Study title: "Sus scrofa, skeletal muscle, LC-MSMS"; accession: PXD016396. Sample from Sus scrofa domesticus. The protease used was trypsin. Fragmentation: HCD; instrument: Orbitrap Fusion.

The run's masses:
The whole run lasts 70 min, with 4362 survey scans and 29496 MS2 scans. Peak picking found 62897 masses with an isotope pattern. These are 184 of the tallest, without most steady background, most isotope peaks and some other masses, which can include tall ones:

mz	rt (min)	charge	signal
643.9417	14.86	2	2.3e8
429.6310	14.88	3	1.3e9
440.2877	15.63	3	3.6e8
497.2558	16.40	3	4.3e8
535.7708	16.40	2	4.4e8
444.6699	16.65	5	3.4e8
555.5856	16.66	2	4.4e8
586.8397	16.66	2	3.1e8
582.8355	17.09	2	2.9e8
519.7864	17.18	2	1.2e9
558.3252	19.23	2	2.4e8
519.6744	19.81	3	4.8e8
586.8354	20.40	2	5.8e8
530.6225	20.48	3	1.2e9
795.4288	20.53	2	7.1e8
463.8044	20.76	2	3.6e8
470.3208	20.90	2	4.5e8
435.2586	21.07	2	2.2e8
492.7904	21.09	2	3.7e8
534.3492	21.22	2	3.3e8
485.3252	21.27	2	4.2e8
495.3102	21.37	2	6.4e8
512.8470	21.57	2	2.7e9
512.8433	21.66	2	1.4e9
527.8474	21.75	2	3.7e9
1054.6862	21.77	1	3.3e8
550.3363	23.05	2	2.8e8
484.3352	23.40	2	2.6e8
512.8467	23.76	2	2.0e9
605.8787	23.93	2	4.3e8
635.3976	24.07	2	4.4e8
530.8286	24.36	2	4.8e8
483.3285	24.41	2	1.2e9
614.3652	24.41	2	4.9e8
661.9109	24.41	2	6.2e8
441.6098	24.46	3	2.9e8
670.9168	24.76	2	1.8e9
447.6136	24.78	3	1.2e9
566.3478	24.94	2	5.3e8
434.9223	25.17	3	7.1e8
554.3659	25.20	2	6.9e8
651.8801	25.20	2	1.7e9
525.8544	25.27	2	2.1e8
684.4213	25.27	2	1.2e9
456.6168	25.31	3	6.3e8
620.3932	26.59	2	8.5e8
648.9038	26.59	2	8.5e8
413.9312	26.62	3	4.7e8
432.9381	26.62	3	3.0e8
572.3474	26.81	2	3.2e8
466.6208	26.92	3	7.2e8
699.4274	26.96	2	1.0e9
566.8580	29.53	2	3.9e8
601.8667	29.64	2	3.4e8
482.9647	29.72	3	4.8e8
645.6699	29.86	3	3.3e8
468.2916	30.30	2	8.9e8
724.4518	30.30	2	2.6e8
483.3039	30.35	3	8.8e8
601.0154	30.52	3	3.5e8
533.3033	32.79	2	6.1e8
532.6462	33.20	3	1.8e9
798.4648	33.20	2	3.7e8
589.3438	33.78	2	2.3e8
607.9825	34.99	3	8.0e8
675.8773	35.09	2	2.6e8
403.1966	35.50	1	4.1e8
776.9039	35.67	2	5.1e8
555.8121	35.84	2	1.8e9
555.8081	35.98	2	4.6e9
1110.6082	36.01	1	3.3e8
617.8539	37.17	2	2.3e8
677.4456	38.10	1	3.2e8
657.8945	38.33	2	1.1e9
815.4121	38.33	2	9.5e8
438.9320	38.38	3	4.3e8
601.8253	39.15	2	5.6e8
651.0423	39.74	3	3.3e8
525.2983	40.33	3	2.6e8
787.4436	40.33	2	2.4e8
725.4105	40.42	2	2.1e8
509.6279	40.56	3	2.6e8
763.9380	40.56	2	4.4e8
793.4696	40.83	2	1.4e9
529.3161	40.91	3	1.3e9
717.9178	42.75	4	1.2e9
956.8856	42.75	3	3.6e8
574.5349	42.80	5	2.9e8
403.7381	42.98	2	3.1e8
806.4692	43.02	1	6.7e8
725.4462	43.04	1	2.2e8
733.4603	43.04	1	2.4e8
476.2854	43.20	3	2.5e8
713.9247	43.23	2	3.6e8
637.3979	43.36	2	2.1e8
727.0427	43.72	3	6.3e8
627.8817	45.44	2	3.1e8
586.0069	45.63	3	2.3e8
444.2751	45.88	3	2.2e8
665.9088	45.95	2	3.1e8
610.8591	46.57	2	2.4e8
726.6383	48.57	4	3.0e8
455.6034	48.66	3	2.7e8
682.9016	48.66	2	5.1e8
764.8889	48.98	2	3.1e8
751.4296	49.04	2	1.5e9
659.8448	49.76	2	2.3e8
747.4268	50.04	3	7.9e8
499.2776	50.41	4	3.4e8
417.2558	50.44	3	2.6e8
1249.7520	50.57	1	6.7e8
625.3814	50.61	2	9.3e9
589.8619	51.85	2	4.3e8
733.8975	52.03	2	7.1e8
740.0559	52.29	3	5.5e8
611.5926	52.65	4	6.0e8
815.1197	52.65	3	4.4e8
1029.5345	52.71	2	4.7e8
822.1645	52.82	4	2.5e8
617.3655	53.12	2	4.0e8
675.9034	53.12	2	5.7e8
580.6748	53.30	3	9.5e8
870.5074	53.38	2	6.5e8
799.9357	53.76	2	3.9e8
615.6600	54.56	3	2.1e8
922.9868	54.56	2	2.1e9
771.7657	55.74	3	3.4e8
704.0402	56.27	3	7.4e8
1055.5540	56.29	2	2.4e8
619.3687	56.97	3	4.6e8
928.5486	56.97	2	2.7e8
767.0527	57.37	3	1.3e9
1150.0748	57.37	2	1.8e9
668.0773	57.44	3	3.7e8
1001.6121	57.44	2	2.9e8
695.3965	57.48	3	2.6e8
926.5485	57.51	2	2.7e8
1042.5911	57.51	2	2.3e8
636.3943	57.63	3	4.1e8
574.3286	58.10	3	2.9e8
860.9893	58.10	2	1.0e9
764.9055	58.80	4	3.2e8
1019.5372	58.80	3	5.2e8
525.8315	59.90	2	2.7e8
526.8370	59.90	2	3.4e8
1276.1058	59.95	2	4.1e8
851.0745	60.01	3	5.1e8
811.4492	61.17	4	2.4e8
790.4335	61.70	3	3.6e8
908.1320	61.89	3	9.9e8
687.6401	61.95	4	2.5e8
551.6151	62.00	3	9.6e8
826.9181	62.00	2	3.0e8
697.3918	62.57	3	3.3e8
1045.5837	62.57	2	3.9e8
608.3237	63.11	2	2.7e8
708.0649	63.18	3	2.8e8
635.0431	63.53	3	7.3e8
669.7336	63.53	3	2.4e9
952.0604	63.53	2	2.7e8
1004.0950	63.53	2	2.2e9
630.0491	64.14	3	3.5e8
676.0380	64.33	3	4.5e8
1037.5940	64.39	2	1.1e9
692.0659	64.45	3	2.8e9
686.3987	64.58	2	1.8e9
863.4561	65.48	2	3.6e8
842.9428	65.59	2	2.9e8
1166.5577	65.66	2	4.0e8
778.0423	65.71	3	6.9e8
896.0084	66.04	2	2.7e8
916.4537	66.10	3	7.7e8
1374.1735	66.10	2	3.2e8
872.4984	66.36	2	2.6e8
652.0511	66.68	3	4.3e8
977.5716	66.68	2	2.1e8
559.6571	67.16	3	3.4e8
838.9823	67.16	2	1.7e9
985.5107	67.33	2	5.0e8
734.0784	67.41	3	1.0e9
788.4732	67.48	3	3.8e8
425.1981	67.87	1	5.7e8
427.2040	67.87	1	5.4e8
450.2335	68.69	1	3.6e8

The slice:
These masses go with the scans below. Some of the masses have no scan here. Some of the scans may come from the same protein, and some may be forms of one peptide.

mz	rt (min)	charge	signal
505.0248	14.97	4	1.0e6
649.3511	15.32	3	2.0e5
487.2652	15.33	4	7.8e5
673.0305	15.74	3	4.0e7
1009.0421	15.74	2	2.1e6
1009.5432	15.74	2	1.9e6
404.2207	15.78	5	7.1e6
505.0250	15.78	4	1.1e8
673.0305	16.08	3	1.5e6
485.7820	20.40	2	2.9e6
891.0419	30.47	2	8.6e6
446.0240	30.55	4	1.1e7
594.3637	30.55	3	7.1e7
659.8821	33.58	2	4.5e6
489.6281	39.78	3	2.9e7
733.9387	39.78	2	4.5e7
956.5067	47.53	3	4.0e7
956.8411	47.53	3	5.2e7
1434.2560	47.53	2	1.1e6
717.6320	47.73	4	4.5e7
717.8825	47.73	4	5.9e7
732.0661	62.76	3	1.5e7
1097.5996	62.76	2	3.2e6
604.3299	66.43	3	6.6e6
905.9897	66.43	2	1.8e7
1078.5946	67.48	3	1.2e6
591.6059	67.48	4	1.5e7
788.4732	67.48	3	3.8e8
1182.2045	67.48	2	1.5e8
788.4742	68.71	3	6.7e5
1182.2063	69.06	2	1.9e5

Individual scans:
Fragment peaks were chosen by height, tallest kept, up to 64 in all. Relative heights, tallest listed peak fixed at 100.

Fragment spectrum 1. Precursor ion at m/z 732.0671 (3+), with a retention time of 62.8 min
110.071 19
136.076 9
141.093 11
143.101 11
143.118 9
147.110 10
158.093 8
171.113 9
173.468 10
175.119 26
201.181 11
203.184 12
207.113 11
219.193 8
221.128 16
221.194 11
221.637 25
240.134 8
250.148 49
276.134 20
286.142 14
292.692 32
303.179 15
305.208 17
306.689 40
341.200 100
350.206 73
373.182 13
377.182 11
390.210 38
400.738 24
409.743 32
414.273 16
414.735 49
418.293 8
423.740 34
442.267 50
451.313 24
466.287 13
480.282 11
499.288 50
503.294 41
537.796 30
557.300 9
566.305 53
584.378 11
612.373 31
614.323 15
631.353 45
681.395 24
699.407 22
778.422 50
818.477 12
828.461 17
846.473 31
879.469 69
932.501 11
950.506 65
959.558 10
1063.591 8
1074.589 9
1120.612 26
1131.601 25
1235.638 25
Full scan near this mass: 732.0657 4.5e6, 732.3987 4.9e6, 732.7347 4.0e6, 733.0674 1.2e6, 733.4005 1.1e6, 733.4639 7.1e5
Matches:
* (itraq8)-HGISFIDGLATFQISGAR: confident
From: Titin (A0A480SN35)
Marked peaks: y1 (175.119); y3 (303.179); y4 (390.210); y5 (503.294); y6 (631.353); y7 (778.422); y8 (879.469); y9 (950.506); y10 (1063.591); y11 (1120.612); y12 (1235.638); b1 (442.267); b1++ (221.637); b2 (499.288); b2++ (250.148); b3 (612.373); b3++ (306.689); b4 (699.407); b4++ (350.206); b5 (846.473); b5++ (423.740); b6 (959.558); b6++ (480.282); b7 (1074.589); b7++ (537.796); b8 (1131.601); b8++ (566.305); y1-NH3 (158.093); y4-NH3 (373.182); y6-NH3 (614.323); y9-H2O (932.501); b4-H2O (681.395); b4-H2O++ (341.200); b5-H2O (828.461); b5-H2O++ (414.735); b8-H2O++ (557.300); a1 (414.273); a3 (584.378); a5 (818.477); int GI-CO (143.118); int GI (171.113); int FQ (276.134); int TFQ (377.182); imm H (110.071)

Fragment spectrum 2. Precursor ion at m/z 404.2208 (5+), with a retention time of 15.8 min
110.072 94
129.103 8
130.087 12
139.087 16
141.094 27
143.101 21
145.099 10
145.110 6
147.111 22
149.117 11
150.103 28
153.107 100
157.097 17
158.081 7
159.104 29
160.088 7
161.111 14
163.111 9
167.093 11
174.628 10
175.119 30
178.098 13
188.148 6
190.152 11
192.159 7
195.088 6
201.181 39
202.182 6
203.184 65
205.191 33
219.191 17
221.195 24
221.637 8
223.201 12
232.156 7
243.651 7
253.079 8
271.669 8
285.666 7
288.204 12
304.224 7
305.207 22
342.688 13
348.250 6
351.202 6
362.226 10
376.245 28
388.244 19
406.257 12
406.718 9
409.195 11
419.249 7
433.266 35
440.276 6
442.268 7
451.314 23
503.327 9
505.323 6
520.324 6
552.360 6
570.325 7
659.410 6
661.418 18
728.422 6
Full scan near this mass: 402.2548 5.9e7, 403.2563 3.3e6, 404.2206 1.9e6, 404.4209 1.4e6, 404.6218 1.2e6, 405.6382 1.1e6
Matches:
* (itraq8)-AGHNQC(cam)SGHLTVK(itraq8): confident
From: Titin (A0A480SN35)
Marked peaks: y1 (451.314); b1 (376.245); b2 (433.266); b3 (570.325); b3++ (285.666); b4++ (342.688); b5++ (406.718); a1 (348.250); imm H (110.072); tag ion (305.207)

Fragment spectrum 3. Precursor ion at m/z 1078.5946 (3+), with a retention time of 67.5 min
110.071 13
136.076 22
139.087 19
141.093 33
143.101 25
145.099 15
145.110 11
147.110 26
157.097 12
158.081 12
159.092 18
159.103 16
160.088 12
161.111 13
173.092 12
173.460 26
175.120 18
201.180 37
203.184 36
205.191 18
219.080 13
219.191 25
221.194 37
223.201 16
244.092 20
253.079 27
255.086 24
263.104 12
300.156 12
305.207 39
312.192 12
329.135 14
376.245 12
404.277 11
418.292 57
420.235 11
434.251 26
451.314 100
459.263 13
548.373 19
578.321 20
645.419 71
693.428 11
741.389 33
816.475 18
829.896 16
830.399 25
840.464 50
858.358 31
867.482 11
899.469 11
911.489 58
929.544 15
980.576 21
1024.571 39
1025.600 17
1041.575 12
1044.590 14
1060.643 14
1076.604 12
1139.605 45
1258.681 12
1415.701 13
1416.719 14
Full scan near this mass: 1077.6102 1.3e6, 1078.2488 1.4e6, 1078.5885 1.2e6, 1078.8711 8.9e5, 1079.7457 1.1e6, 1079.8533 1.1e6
Matches:
* (itraq8)-EPATIIEEAVSIDVTQGDPATLQVK(itraq8) selected as M+1: tentative
From: Titin (A0A480SN35), if the peptide is right
Marked peaks: y1 (451.314); y7 (1060.643); b1 (434.251); b5 (816.475); b6 (929.544); b9 (1258.681); tag ion (305.207)

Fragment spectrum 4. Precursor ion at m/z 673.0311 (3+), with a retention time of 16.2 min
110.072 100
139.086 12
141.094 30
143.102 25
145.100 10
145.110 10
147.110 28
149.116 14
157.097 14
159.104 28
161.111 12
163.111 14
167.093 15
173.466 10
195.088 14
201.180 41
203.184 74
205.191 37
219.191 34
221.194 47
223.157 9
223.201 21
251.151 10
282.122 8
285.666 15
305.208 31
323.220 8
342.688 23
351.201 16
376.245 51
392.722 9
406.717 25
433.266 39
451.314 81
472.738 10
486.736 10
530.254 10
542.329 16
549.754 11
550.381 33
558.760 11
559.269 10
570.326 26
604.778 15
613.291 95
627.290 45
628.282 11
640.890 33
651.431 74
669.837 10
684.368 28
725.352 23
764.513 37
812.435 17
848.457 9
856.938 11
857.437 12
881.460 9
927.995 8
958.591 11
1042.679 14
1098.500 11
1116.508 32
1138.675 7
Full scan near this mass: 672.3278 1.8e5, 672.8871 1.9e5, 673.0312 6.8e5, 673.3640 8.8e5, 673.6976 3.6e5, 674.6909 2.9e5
The same neutral mass as scan 2, in a different charge state and at about the same time. Shared peaks include scan 2's b1, b2, b3, b3++, b4++, b5++ and y1.
Matches:
* (itraq8)-AGHNQC(cam)SGHLTVK(itraq8): confident
From: Titin (A0A480SN35)
Marked peaks: y1 (451.314); y2 (550.381); y3 (651.431); y4 (764.513); y6 (958.591); b1 (376.245); b2 (433.266); b3 (570.326); b3++ (285.666); b4 (684.368); b4++ (342.688); b5 (812.435); b5++ (406.717); b6++ (486.736); b7++ (530.254); b8 (1116.508); b8++ (558.760); b9++ (627.290); b8-H2O (1098.500); b8-H2O++ (549.754); b11-H2O++ (725.352); a3 (542.329); int GH-CO (167.093); int GH (195.088); imm H (110.072)

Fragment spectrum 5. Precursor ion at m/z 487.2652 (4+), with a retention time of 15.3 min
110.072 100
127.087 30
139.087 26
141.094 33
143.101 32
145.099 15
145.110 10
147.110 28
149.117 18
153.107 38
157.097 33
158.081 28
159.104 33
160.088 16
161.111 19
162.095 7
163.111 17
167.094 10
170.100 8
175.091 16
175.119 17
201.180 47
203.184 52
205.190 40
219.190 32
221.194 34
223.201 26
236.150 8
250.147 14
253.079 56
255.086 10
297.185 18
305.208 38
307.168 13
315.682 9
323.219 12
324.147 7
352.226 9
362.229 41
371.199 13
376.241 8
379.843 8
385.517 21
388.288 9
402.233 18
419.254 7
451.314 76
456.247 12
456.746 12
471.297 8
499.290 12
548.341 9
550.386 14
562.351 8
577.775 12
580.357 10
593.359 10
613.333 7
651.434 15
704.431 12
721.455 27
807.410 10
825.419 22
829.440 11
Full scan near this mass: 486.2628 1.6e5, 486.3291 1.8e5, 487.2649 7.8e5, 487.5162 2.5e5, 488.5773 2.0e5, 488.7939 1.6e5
Relative to scan 2, this peptide measures about 71.04 Da lighter. Recurring here: scan 2's y1. Shifted by that mass, divided by the ion's charge: scan 2's b2 to 362.229 (b1 here), b3 to 499.290 (b2 here), b3++ to 250.147 (b2++ here), b4++ to 307.168 (b3++ here), b5++ to 371.199 (b4++ here).
Matches:
* (itraq8)-GHNQC(cam)SGHLTVK(itraq8): confident
From: Titin (A0A480SN35)
Marked peaks: y1 (451.314); y2 (550.386); y3 (651.434); b1 (362.229); b2 (499.290); b2++ (250.147); b3 (613.333); b3++ (307.168); b4++ (371.199); a2 (471.297); imm H (110.072)

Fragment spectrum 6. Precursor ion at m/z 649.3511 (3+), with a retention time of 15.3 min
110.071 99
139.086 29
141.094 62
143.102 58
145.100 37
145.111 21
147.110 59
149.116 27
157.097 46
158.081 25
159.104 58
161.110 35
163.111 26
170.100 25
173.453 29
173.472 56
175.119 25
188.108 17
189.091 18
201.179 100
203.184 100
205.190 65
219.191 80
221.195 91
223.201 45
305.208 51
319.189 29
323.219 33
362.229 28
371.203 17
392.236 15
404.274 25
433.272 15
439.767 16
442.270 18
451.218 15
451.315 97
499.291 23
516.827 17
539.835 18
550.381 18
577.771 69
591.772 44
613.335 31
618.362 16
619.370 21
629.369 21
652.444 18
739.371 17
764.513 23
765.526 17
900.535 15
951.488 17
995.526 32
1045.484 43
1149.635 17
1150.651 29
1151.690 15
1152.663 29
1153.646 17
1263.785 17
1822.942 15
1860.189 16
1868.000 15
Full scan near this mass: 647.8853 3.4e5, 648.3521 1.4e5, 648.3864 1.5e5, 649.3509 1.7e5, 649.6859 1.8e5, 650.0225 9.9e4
The same neutral mass as scan 5, in a different charge state and at about the same time. Shared peaks include that scan's b1, b2, b3, b4++, y1 and y2.
Matches:
* (itraq8)-GHNQC(cam)SGHLTVK(itraq8): confident
From: Titin (A0A480SN35)
Marked peaks: y1 (451.315); y2 (550.381); y4 (764.513); b1 (362.229); b2 (499.291); b3 (613.335); b4++ (371.203); b5++ (451.218); b7 (1045.484); b8++ (591.772); b11-H2O++ (739.371); imm H (110.071)

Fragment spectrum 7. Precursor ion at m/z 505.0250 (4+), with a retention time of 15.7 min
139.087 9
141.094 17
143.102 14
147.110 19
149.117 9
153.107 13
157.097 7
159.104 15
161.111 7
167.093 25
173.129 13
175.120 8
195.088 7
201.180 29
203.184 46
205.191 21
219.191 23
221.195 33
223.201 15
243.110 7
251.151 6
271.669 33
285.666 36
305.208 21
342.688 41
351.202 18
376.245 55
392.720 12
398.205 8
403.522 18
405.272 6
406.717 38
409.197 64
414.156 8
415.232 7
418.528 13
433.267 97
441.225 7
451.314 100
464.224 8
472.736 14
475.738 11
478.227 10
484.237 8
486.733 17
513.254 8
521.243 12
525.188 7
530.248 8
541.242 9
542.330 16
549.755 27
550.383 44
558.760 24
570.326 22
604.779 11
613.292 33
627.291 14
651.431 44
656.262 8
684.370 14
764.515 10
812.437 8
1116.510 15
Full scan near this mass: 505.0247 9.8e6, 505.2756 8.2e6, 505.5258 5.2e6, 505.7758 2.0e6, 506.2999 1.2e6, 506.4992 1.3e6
The same neutral mass as scan 4, at another charge and at about the same time. The peaks in common include that scan's b7++, b8, b8++, b9++, y1, y2, y3 and y4.
Matches:
* (itraq8)-AGHNQC(cam)SGHLTVK(itraq8): confident
From: Titin (A0A480SN35)
Marked peaks: y1 (451.314); y2 (550.383); y3 (651.431); y4 (764.515); b1 (376.245); b2 (433.267); b3 (570.326); b3++ (285.666); b4 (684.370); b4++ (342.688); b5 (812.437); b5++ (406.717); b6++ (486.733); b7++ (530.248); b8 (1116.510); b8++ (558.760); b9++ (627.291); b9+++ (418.528); b5-NH3++ (398.205); b7-H2O++ (521.243); b8-H2O++ (549.755); a2 (405.272); a3 (542.330); int GH-CO (167.093); int GH (195.088); int NQ (243.110); int HL (251.151)

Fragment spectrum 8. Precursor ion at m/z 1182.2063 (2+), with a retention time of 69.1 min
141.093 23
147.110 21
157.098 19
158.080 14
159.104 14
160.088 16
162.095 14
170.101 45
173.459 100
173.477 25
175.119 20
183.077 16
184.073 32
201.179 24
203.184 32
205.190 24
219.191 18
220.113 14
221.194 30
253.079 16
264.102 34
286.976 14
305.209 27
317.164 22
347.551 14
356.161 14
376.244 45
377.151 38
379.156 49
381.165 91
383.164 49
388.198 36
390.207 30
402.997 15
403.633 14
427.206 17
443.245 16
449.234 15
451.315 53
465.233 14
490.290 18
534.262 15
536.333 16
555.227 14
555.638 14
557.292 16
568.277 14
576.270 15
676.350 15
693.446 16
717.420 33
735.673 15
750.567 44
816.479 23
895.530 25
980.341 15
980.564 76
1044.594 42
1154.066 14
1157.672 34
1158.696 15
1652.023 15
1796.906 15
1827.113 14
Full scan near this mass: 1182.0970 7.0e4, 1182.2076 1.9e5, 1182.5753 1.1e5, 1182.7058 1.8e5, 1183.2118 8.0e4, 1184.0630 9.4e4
Matches:
* (itraq8)-ANINVLDLIIPPSFTK(itraq8): confident
From: Titin (A0A480SN35)
Marked peaks: y1 (451.315); y6 (980.564); b1 (376.244); b2 (490.290); b4 (717.420); b5 (816.479); b7 (1044.594); b8 (1157.672); tag ion (305.209)

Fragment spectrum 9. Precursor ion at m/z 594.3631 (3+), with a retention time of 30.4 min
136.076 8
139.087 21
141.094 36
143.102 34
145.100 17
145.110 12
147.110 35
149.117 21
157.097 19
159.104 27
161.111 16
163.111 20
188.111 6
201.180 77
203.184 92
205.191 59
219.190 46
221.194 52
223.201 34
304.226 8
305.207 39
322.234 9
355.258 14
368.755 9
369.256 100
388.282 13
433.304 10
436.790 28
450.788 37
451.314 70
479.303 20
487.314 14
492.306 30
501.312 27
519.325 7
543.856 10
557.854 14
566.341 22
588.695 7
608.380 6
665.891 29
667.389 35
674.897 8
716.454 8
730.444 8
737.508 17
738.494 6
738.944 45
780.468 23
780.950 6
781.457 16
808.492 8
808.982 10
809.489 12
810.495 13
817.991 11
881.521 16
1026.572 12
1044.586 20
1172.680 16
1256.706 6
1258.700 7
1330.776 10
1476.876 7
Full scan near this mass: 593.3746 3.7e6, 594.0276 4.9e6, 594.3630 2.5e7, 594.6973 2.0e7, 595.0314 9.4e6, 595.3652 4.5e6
Matches:
* (itraq8)-K(itraq8)YTLTDK(itraq8): confident
From: Titin (A0A480SN35)
Marked peaks: y1 (451.314); y2 (566.341); y3 (667.389); y4 (780.468); y5 (881.521); y6 (1044.586); b1 (737.508); b1++ (369.256); b2++ (450.788); b3++ (501.312); b4++ (557.854); b5++ (608.380); b6 (1330.776); b6++ (665.891); y1-H2O (433.304); y6-H2O (1026.572); b3-H2O++ (492.306); prec-NH3+++ (588.695); imm Y (136.076)

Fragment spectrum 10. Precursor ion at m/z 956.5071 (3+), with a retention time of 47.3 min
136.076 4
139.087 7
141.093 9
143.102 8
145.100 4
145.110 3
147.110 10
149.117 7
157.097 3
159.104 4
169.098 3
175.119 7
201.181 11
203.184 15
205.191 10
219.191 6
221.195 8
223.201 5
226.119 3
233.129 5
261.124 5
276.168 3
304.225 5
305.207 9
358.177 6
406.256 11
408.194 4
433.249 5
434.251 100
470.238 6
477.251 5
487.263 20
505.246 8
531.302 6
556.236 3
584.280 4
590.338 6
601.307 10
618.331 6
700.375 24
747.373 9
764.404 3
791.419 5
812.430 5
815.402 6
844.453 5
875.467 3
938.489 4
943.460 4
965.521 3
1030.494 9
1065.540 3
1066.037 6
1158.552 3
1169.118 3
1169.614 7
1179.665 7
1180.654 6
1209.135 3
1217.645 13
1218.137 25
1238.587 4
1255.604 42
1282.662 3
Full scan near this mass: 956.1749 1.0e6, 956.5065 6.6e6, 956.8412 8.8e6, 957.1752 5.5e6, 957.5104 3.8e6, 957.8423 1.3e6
Matches:
* (itraq8)-EPPYFLEK(itraq8)PQSQDVNPNTR: confident
From: Titin (A0A480SN35)
Marked peaks: y1 (175.119); y2 (276.168); y4 (487.263); y5 (601.307); y6 (700.375); y7 (815.402); y8 (943.460); y9 (1030.494); y10 (1158.552); y11 (1255.604); y12++ (844.453); y14++ (965.521); y17++ (1169.118); y18++ (1217.645); b4 (791.419); b5 (938.489); y4-NH3 (470.238); y5-NH3 (584.280); y11-NH3 (1238.587); y18-NH3++ (1209.135); int PQ (226.119); int PY-CO (233.129); int PY (261.124); int PPY (358.177); int PYF (408.194); int PPYF (505.246); int PQSQD (556.236); int PPYFL (618.331); int PPYFLE (747.373); imm Y (136.076); y17++ iso1 (1169.614); y18++ iso1 (1218.137)

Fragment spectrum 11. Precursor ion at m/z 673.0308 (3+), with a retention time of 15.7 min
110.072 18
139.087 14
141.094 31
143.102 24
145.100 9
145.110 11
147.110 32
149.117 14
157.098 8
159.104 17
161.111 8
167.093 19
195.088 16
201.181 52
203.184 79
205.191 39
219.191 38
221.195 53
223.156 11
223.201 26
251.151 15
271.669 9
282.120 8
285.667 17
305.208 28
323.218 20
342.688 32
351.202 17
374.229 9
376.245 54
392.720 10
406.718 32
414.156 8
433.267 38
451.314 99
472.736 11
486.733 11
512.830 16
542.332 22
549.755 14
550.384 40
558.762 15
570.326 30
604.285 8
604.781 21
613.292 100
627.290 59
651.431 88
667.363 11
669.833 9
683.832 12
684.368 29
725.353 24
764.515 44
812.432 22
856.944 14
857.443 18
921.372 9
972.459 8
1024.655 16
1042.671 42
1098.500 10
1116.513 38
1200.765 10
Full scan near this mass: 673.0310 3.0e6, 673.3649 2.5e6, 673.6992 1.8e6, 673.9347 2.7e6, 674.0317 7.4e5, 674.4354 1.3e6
The same neutral mass as scan 7, in a different charge state and at about the same time. Recurring here: that scan's b6++, b8, b8++, b9++, y1, y2, y3 and y4.
Matches:
* (itraq8)-AGHNQC(cam)SGHLTVK(itraq8): confident
From: Titin (A0A480SN35)
Marked peaks: y1 (451.314); y2 (550.384); y3 (651.431); y4 (764.515); y9++ (667.363); b1 (376.245); b2 (433.267); b3 (570.326); b3++ (285.667); b4 (684.368); b4++ (342.688); b5 (812.432); b5++ (406.718); b6 (972.459); b6++ (486.733); b8 (1116.513); b8++ (558.762); b9++ (627.290); b10++ (683.832); b8-H2O (1098.500); b8-H2O++ (549.755); b11-H2O++ (725.353); a3 (542.332); int GH-CO (167.093); int GH (195.088); int HL-CO (223.156); int HL (251.151); int SGH (282.120); imm H (110.072)

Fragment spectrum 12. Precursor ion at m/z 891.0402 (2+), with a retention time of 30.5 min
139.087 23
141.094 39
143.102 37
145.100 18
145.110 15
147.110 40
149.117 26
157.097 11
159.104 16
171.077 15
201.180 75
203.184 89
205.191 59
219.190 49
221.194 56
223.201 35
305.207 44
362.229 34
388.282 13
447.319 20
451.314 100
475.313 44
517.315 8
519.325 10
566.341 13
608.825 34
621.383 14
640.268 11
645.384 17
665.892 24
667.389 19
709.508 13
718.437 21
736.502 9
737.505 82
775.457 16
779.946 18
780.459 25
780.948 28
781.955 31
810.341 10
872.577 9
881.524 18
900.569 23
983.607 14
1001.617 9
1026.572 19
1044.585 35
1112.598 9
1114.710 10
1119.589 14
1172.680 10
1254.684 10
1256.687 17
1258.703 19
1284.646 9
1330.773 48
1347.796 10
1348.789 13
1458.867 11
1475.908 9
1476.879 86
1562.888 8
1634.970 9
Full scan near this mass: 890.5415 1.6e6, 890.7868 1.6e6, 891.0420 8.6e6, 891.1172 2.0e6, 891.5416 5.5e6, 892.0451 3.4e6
Same neutral mass as scan 9, at another charge and at about the same time. The peaks in common include scan 9's b1, b6, b6++, y1, y2, y3, y5 and y6.
Matches:
* (itraq8)-K(itraq8)YTLTDK(itraq8): confident
From: Titin (A0A480SN35)
Marked peaks: y1 (451.314); y2 (566.341); y3 (667.389); y5 (881.524); y6 (1044.585); b1 (737.505); b2 (900.569); b3 (1001.617); b4 (1114.710); b6 (1330.773); b6++ (665.892); y6-H2O (1026.572); b3-H2O (983.607); a1 (709.508); a2 (872.577)

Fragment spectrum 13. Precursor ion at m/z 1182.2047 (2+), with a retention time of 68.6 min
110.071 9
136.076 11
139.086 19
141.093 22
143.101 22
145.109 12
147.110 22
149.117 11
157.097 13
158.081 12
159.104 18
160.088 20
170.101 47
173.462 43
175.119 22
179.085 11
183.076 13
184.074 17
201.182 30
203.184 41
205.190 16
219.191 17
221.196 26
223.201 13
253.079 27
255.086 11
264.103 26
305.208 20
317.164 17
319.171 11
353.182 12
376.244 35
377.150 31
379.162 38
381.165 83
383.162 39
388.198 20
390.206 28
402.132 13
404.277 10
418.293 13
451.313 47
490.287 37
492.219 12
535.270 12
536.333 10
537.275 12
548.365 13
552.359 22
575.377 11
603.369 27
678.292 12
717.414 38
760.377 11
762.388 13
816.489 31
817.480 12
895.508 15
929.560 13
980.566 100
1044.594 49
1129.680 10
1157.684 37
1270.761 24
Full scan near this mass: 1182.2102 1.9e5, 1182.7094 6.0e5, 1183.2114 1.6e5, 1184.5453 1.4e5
Same precursor as scan 8. Shared peaks include that scan's b1, b2, b4, b5, b7, b8, y1 and y6.
Matches:
* (itraq8)-ANINVLDLIIPPSFTK(itraq8): confident
From: Titin (A0A480SN35)
Marked peaks: y1 (451.313); y2 (552.359); y6 (980.566); b1 (376.244); b2 (490.287); b3 (603.369); b4 (717.414); b5 (816.489); b6 (929.560); b7 (1044.594); b8 (1157.684); b9 (1270.761); a3 (575.377); a8 (1129.680); tag ion (305.208)

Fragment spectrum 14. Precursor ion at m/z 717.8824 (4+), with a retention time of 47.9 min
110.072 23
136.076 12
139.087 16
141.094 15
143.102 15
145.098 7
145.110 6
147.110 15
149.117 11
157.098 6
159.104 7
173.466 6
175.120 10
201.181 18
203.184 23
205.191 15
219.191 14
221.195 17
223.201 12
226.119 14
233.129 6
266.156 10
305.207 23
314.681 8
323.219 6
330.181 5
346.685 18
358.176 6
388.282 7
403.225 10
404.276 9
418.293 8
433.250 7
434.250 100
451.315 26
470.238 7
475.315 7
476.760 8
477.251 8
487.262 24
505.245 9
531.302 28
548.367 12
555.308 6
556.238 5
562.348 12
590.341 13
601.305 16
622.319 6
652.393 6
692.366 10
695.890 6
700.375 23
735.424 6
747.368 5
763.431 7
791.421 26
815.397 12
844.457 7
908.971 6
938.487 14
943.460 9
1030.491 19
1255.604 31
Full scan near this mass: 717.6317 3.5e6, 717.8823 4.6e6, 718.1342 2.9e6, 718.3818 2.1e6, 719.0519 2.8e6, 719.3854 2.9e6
Matches:
* (itraq8)-EPPYFLEK(itraq8)PQSQDVNPNTR selected as M+1: confident
From: Titin (A0A480SN35)
Marked peaks: y1 (175.120); y4 (487.262); y5 (601.305); y6 (700.375); y7 (815.397); y8 (943.460); y9 (1030.491); y11 (1255.604); y12++ (844.457); y13++ (908.971); b1 (434.250); b2 (531.302); b4 (791.421); b5 (938.487); y4-NH3 (470.238); a4 (763.431); int PQ (226.119); int PPY (358.176); int PPYF (505.245); int PQSQD (556.238); int EK(itraq8) (562.348); int PPYFLE (747.368); imm Y (136.076)

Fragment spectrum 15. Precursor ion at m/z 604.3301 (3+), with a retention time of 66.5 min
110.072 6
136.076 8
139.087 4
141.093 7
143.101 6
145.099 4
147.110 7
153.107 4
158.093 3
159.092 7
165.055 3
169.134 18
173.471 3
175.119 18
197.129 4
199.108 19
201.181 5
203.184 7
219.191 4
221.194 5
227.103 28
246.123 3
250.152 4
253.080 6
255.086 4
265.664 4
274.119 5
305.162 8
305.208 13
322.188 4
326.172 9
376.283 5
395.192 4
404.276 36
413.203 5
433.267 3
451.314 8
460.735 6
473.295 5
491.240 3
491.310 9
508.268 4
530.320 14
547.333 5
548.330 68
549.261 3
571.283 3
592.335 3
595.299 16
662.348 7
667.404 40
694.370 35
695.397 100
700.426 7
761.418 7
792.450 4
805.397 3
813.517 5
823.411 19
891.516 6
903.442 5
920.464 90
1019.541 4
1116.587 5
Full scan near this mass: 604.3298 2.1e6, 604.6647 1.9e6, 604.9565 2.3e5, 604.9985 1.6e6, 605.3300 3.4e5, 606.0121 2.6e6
Matches:
* (itraq8)-VSGFPVPEVSWFR: confident
From: a variant or close relative of Titin (A0A480SN35)
Marked peaks: y1 (175.119); y2 (322.188); y3 (508.268); y4 (595.299); y5 (694.370); y6 (823.411); y7 (920.464); y7++ (460.735); y8 (1019.541); y9 (1116.587); b1 (404.276); b2 (491.310); b3 (548.330); b4 (695.397); b5 (792.450); b6 (891.516); y1-NH3 (158.093); y2-NH3 (305.162); y3-NH3 (491.240); y3-NH3++ (246.123); y6-H2O (805.397); y7-NH3 (903.442); b2-H2O (473.295); b3-H2O (530.320); a1 (376.283); a4 (667.404); int PV-CO (169.134); int PV (197.129); int PE-CO (199.108); int PE (227.103); int SW (274.119); int VPE (326.172); int PEVS (413.203); imm W (159.092)

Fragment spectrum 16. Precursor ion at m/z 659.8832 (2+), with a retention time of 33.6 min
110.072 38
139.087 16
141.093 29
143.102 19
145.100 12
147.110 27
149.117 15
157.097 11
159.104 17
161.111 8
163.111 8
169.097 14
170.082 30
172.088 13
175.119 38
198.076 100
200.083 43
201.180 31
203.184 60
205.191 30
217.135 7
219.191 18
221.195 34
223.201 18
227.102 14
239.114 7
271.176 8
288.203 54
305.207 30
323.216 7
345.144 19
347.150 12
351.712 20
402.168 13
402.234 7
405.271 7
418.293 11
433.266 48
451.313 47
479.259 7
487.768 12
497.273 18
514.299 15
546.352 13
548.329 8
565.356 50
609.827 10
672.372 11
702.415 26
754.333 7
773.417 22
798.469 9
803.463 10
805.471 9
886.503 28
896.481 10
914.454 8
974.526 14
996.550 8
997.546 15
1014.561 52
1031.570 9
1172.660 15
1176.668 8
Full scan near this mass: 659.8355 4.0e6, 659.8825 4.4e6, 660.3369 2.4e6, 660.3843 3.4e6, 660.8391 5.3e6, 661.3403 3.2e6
Matches:
* (itraq8)-QITGTPEIR: confident
From: Titin (A0A480SN35)
Marked peaks: y1 (175.119); y2 (288.203); y4 (514.299); y6 (672.372); y7 (773.417); y8 (886.503); b1 (433.266); b2 (546.352); b5 (805.471); b7 (1031.570); y2-NH3 (271.176); y4-NH3 (497.273); a1 (405.271)

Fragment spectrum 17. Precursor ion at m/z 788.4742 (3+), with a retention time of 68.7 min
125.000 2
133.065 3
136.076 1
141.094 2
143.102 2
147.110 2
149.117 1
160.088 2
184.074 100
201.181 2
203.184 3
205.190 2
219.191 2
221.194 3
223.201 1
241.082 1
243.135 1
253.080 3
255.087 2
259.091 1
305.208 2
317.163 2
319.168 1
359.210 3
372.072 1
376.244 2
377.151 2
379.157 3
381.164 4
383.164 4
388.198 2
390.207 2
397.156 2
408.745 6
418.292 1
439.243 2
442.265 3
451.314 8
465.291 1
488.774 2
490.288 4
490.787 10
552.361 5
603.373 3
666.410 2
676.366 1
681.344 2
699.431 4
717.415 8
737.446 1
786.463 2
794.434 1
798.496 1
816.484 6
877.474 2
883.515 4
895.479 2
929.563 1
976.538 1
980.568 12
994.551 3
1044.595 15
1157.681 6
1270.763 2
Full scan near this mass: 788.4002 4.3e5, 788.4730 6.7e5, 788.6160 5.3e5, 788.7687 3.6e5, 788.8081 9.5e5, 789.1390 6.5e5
The same neutral mass as scan 8, at another charge and at about the same time. Recurring here: scan 8's b1, b2, b4, b5, b7, b8, y1 and y6.
Matches:
* (itraq8)-ANINVLDLIIPPSFTK(itraq8): confident
From: Titin (A0A480SN35)
Marked peaks: y1 (451.314); y2 (552.361); y3 (699.431); y4 (786.463); y5 (883.515); y5++ (442.265); y6 (980.568); y6++ (490.787); b1 (376.244); b2 (490.288); b3 (603.373); b4 (717.415); b5 (816.484); b6 (929.563); b7 (1044.595); b8 (1157.681); b9 (1270.763)

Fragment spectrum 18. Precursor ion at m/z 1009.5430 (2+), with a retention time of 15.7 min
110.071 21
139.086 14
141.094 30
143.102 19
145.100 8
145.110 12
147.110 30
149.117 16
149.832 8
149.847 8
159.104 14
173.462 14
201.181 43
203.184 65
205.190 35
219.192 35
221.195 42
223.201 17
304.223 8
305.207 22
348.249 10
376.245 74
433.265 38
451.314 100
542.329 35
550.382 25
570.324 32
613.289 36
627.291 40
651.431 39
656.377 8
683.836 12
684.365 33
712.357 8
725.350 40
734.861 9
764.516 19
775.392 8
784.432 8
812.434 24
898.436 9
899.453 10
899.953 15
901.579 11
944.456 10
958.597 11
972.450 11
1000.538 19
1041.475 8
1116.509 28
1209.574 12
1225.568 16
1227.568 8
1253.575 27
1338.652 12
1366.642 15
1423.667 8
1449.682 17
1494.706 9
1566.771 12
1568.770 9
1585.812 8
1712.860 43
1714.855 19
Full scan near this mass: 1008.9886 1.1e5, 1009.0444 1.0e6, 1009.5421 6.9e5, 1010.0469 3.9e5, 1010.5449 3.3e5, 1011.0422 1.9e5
Matches:
* (itraq8)-AGHNQC(cam)SGHLTVK(itraq8) selected as M+1: confident
From: Titin (A0A480SN35)
Marked peaks: y1 (451.314); y2 (550.382); y3 (651.431); y4 (764.516); y5 (901.579); y6 (958.597); b1 (376.245); b2 (433.265); b3 (570.324); b4 (684.365); b5 (812.434); b6 (972.450); b8 (1116.509); b9 (1253.575); b9++ (627.291); b10 (1366.642); b10++ (683.836); b12 (1566.771); b7-H2O (1041.475); b11-H2O (1449.682); b11-H2O++ (725.350); b12-NH3++ (775.392); a1 (348.249); a3 (542.329); a4 (656.377); a5 (784.432); a6 (944.456); a9 (1225.568); a10 (1338.652); prec-NH3++ (1000.538); imm H (110.071)

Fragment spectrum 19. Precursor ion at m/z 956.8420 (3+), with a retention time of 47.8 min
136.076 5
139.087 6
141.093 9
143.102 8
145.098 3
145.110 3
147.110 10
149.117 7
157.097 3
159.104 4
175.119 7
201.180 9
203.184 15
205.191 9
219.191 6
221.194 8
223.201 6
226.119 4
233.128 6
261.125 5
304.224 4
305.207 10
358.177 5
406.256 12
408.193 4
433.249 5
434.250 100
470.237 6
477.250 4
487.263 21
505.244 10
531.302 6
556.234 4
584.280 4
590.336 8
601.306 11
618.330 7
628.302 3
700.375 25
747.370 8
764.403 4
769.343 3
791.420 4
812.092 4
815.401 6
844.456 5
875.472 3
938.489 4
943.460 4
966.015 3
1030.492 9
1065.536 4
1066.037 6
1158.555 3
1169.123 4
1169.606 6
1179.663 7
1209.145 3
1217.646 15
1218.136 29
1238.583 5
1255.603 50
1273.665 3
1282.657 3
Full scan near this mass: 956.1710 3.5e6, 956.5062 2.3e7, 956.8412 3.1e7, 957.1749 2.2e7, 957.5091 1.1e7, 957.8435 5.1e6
Matches:
* (itraq8)-EPPYFLEK(itraq8)PQSQDVNPNTR selected as M+1: confident
From: Titin (A0A480SN35)
Marked peaks: y1 (175.119); y4 (487.263); y5 (601.306); y6 (700.375); y7 (815.401); y8 (943.460); y9 (1030.492); y10 (1158.555); y11 (1255.603); y11++ (628.302); y12++ (844.456); y18++ (1217.646); y18+++ (812.092); b4 (791.420); b5 (938.489); y4-NH3 (470.237); y5-NH3 (584.280); y11-NH3 (1238.583); int PQ (226.119); int PY-CO (233.128); int PY (261.125); int PPY (358.177); int PYF (408.193); int PPYF (505.244); int PQSQD (556.234); int PPYFL (618.330); int PPYFLE (747.370); imm Y (136.076)

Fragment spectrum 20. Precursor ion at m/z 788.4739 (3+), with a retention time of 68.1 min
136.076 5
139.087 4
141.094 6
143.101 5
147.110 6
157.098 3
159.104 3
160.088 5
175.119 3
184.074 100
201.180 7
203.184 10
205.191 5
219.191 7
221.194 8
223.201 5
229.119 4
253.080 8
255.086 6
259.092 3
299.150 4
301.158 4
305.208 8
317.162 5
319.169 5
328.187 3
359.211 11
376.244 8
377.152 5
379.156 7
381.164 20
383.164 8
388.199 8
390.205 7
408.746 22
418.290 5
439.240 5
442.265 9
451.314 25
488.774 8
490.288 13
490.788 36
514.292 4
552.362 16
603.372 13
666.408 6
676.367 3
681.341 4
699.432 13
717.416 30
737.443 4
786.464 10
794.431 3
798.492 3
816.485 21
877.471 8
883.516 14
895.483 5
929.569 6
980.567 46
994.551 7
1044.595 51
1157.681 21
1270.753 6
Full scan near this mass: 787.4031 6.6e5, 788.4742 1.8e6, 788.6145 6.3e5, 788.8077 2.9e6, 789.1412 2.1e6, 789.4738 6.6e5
Same precursor as scan 17. Shared peaks include scan 17's y1, y2, y3, y4, y5, y5++, y6 and y6++.
Matches:
* (itraq8)-ANINVLDLIIPPSFTK(itraq8): confident
From: Titin (A0A480SN35)
Marked peaks: y1 (451.314); y2 (552.362); y3 (699.432); y4 (786.464); y5 (883.516); y5++ (442.265); y6 (980.567); y6++ (490.788); b1 (376.244); b2 (490.288); b3 (603.372); b4 (717.416); b5 (816.485); b6 (929.569); b7 (1044.595); b8 (1157.681); b9 (1270.753); int LD (229.119); int VLD (328.187)

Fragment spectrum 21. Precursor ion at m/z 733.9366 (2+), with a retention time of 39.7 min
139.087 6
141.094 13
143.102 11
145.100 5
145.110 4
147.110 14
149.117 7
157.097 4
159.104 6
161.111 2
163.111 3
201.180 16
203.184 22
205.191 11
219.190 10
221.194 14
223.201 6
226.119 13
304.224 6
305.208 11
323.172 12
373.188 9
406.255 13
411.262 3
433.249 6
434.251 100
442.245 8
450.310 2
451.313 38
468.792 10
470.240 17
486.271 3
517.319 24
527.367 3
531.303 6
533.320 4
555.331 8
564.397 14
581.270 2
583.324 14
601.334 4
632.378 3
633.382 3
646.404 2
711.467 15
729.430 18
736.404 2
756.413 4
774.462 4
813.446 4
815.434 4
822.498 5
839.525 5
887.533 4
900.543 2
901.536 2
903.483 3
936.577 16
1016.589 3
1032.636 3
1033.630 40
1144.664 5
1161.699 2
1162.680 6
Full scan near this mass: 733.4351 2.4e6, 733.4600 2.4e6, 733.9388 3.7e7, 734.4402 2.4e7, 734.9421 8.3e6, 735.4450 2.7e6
Matches:
* (itraq8)-EPPQFIK(itraq8): confident
From: Titin (A0A480SN35)
Marked peaks: y1 (451.313); y2 (564.397); y3 (711.467); y4 (839.525); y5 (936.577); y5++ (468.792); y6 (1033.630); y6++ (517.319); b1 (434.251); b2 (531.303); b4 (756.413); b5 (903.483); y4-NH3 (822.498); a1 (406.255); int PQ (226.119); int PPQ (323.172); int PQF (373.188); int PPQF (470.240); int PQFI (486.271); int PPQFI (583.324)

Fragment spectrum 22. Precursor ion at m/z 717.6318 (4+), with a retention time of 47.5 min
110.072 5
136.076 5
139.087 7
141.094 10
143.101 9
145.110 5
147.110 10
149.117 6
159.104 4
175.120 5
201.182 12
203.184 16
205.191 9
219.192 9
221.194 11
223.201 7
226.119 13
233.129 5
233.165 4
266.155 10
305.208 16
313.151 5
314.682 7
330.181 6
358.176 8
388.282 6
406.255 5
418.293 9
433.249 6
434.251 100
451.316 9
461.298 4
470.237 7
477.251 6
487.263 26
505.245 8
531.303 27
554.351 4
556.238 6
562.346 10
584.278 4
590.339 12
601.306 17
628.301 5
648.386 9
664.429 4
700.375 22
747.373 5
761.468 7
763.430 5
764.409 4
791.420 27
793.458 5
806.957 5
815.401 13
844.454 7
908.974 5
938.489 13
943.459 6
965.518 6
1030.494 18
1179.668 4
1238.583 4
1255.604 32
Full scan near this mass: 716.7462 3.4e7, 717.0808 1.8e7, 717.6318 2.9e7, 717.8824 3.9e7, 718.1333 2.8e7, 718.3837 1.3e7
Same neutral mass as scan 10, at another charge and at about the same time. Shared peaks include that scan's y5, y6, y7, y8, y9, y11, y12++ and y14++.
Matches:
* (itraq8)-EPPYFLEK(itraq8)PQSQDVNPNTR: confident
From: Titin (A0A480SN35)
Marked peaks: y1 (175.120); y4 (487.263); y5 (601.306); y6 (700.375); y7 (815.401); y8 (943.459); y9 (1030.494); y11 (1255.604); y11++ (628.301); y12++ (844.454); y13++ (908.974); y14++ (965.518); b1 (434.251); b2 (531.303); b4 (791.420); b5 (938.489); b8++ (806.957); y4-NH3 (470.237); y5-NH3 (584.278); y11-NH3 (1238.583); a1 (406.255); a4 (763.430); int PQ (226.119); int PQS (313.151); int PPY (358.176); int PPYF (505.245); int PQSQD (556.238); int EK(itraq8) (562.346); int PPYFLE (747.373); imm Y (136.076)

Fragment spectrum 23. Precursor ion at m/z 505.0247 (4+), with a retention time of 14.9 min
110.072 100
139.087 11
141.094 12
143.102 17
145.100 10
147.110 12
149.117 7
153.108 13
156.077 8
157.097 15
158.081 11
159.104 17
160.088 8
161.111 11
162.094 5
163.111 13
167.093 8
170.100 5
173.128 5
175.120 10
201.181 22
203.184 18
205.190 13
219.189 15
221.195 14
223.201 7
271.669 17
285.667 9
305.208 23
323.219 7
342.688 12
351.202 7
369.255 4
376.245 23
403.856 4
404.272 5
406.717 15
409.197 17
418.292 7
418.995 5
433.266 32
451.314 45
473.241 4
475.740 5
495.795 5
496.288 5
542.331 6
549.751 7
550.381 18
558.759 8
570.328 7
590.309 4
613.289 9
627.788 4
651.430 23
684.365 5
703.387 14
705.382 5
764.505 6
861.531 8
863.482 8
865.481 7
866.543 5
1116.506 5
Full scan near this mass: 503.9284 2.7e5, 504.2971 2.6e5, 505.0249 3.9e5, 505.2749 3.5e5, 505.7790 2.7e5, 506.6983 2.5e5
The same neutral mass as scan 11, in a different charge state. Recurring here: scan 11's b4++, b5++, b8, b8++, y1, y2, y3 and y4.
Matches:
* (itraq8)-AGHNQC(cam)SGHLTVK(itraq8): confident
From: Titin (A0A480SN35)
Marked peaks: y1 (451.314); y2 (550.381); y3 (651.430); y4 (764.505); b1 (376.245); b2 (433.266); b3 (570.328); b3++ (285.667); b4 (684.365); b4++ (342.688); b5++ (406.717); b8 (1116.506); b8++ (558.759); b8-H2O++ (549.751); a3 (542.331); imm H (110.072); tag ion (305.208)

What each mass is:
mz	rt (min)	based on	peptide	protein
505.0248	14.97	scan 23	(itraq8)-AGHNQC(cam)SGHLTVK(itraq8)	Titin (A0A480SN35)
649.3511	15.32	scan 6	(itraq8)-GHNQC(cam)SGHLTVK(itraq8)	Titin (A0A480SN35)
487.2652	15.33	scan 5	(itraq8)-GHNQC(cam)SGHLTVK(itraq8)	Titin (A0A480SN35)
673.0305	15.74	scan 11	(itraq8)-AGHNQC(cam)SGHLTVK(itraq8)	Titin (A0A480SN35)
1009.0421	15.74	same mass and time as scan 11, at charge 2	(itraq8)-AGHNQC(cam)SGHLTVK(itraq8)	Titin (A0A480SN35)
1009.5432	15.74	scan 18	(itraq8)-AGHNQC(cam)SGHLTVK(itraq8) selected as M+1	Titin (A0A480SN35)
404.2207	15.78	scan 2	(itraq8)-AGHNQC(cam)SGHLTVK(itraq8)	Titin (A0A480SN35)
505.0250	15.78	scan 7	(itraq8)-AGHNQC(cam)SGHLTVK(itraq8)	Titin (A0A480SN35)
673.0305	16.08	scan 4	(itraq8)-AGHNQC(cam)SGHLTVK(itraq8)	Titin (A0A480SN35)
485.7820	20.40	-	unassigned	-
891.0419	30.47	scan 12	(itraq8)-K(itraq8)YTLTDK(itraq8)	Titin (A0A480SN35)
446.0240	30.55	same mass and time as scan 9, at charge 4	(itraq8)-K(itraq8)YTLTDK(itraq8)	Titin (A0A480SN35)
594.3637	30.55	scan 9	(itraq8)-K(itraq8)YTLTDK(itraq8)	Titin (A0A480SN35)
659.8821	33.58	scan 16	(itraq8)-QITGTPEIR	Titin (A0A480SN35)
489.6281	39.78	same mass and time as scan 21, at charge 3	(itraq8)-EPPQFIK(itraq8)	Titin (A0A480SN35)
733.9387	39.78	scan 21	(itraq8)-EPPQFIK(itraq8)	Titin (A0A480SN35)
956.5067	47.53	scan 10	(itraq8)-EPPYFLEK(itraq8)PQSQDVNPNTR	Titin (A0A480SN35)
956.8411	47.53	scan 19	(itraq8)-EPPYFLEK(itraq8)PQSQDVNPNTR selected as M+1	Titin (A0A480SN35)
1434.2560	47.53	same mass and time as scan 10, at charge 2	(itraq8)-EPPYFLEK(itraq8)PQSQDVNPNTR	Titin (A0A480SN35)
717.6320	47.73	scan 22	(itraq8)-EPPYFLEK(itraq8)PQSQDVNPNTR	Titin (A0A480SN35)
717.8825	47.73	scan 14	(itraq8)-EPPYFLEK(itraq8)PQSQDVNPNTR selected as M+1	Titin (A0A480SN35)
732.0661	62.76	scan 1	(itraq8)-HGISFIDGLATFQISGAR	Titin (A0A480SN35)
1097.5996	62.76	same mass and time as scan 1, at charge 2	(itraq8)-HGISFIDGLATFQISGAR	Titin (A0A480SN35)
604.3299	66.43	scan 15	(itraq8)-VSGFPVPEVSWFR	a variant or close relative of Titin (A0A480SN35)
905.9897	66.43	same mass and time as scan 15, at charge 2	(itraq8)-VSGFPVPEVSWFR	a variant or close relative of Titin (A0A480SN35)
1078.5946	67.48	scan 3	(itraq8)-EPATIIEEAVSIDVTQGDPATLQVK(itraq8) selected as M+1 (uncertain)	Titin (A0A480SN35), if the peptide is right
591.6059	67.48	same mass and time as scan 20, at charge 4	(itraq8)-ANINVLDLIIPPSFTK(itraq8)	Titin (A0A480SN35)
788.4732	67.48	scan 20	(itraq8)-ANINVLDLIIPPSFTK(itraq8)	Titin (A0A480SN35)
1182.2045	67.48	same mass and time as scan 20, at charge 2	(itraq8)-ANINVLDLIIPPSFTK(itraq8)	Titin (A0A480SN35)
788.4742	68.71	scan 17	(itraq8)-ANINVLDLIIPPSFTK(itraq8)	Titin (A0A480SN35)
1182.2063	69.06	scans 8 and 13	(itraq8)-ANINVLDLIIPPSFTK(itraq8)	Titin (A0A480SN35)

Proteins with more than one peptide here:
- Scans 1, 2, 4, 5, 6, 7, 8, 9, 10, 11, 12, 13, 14, 15, 16, 17, 18, 19, 20, 21, 22 and 23: 9 peptides of Titin (A0A480SN35) or of its close relatives. Scan 3 may belong here too.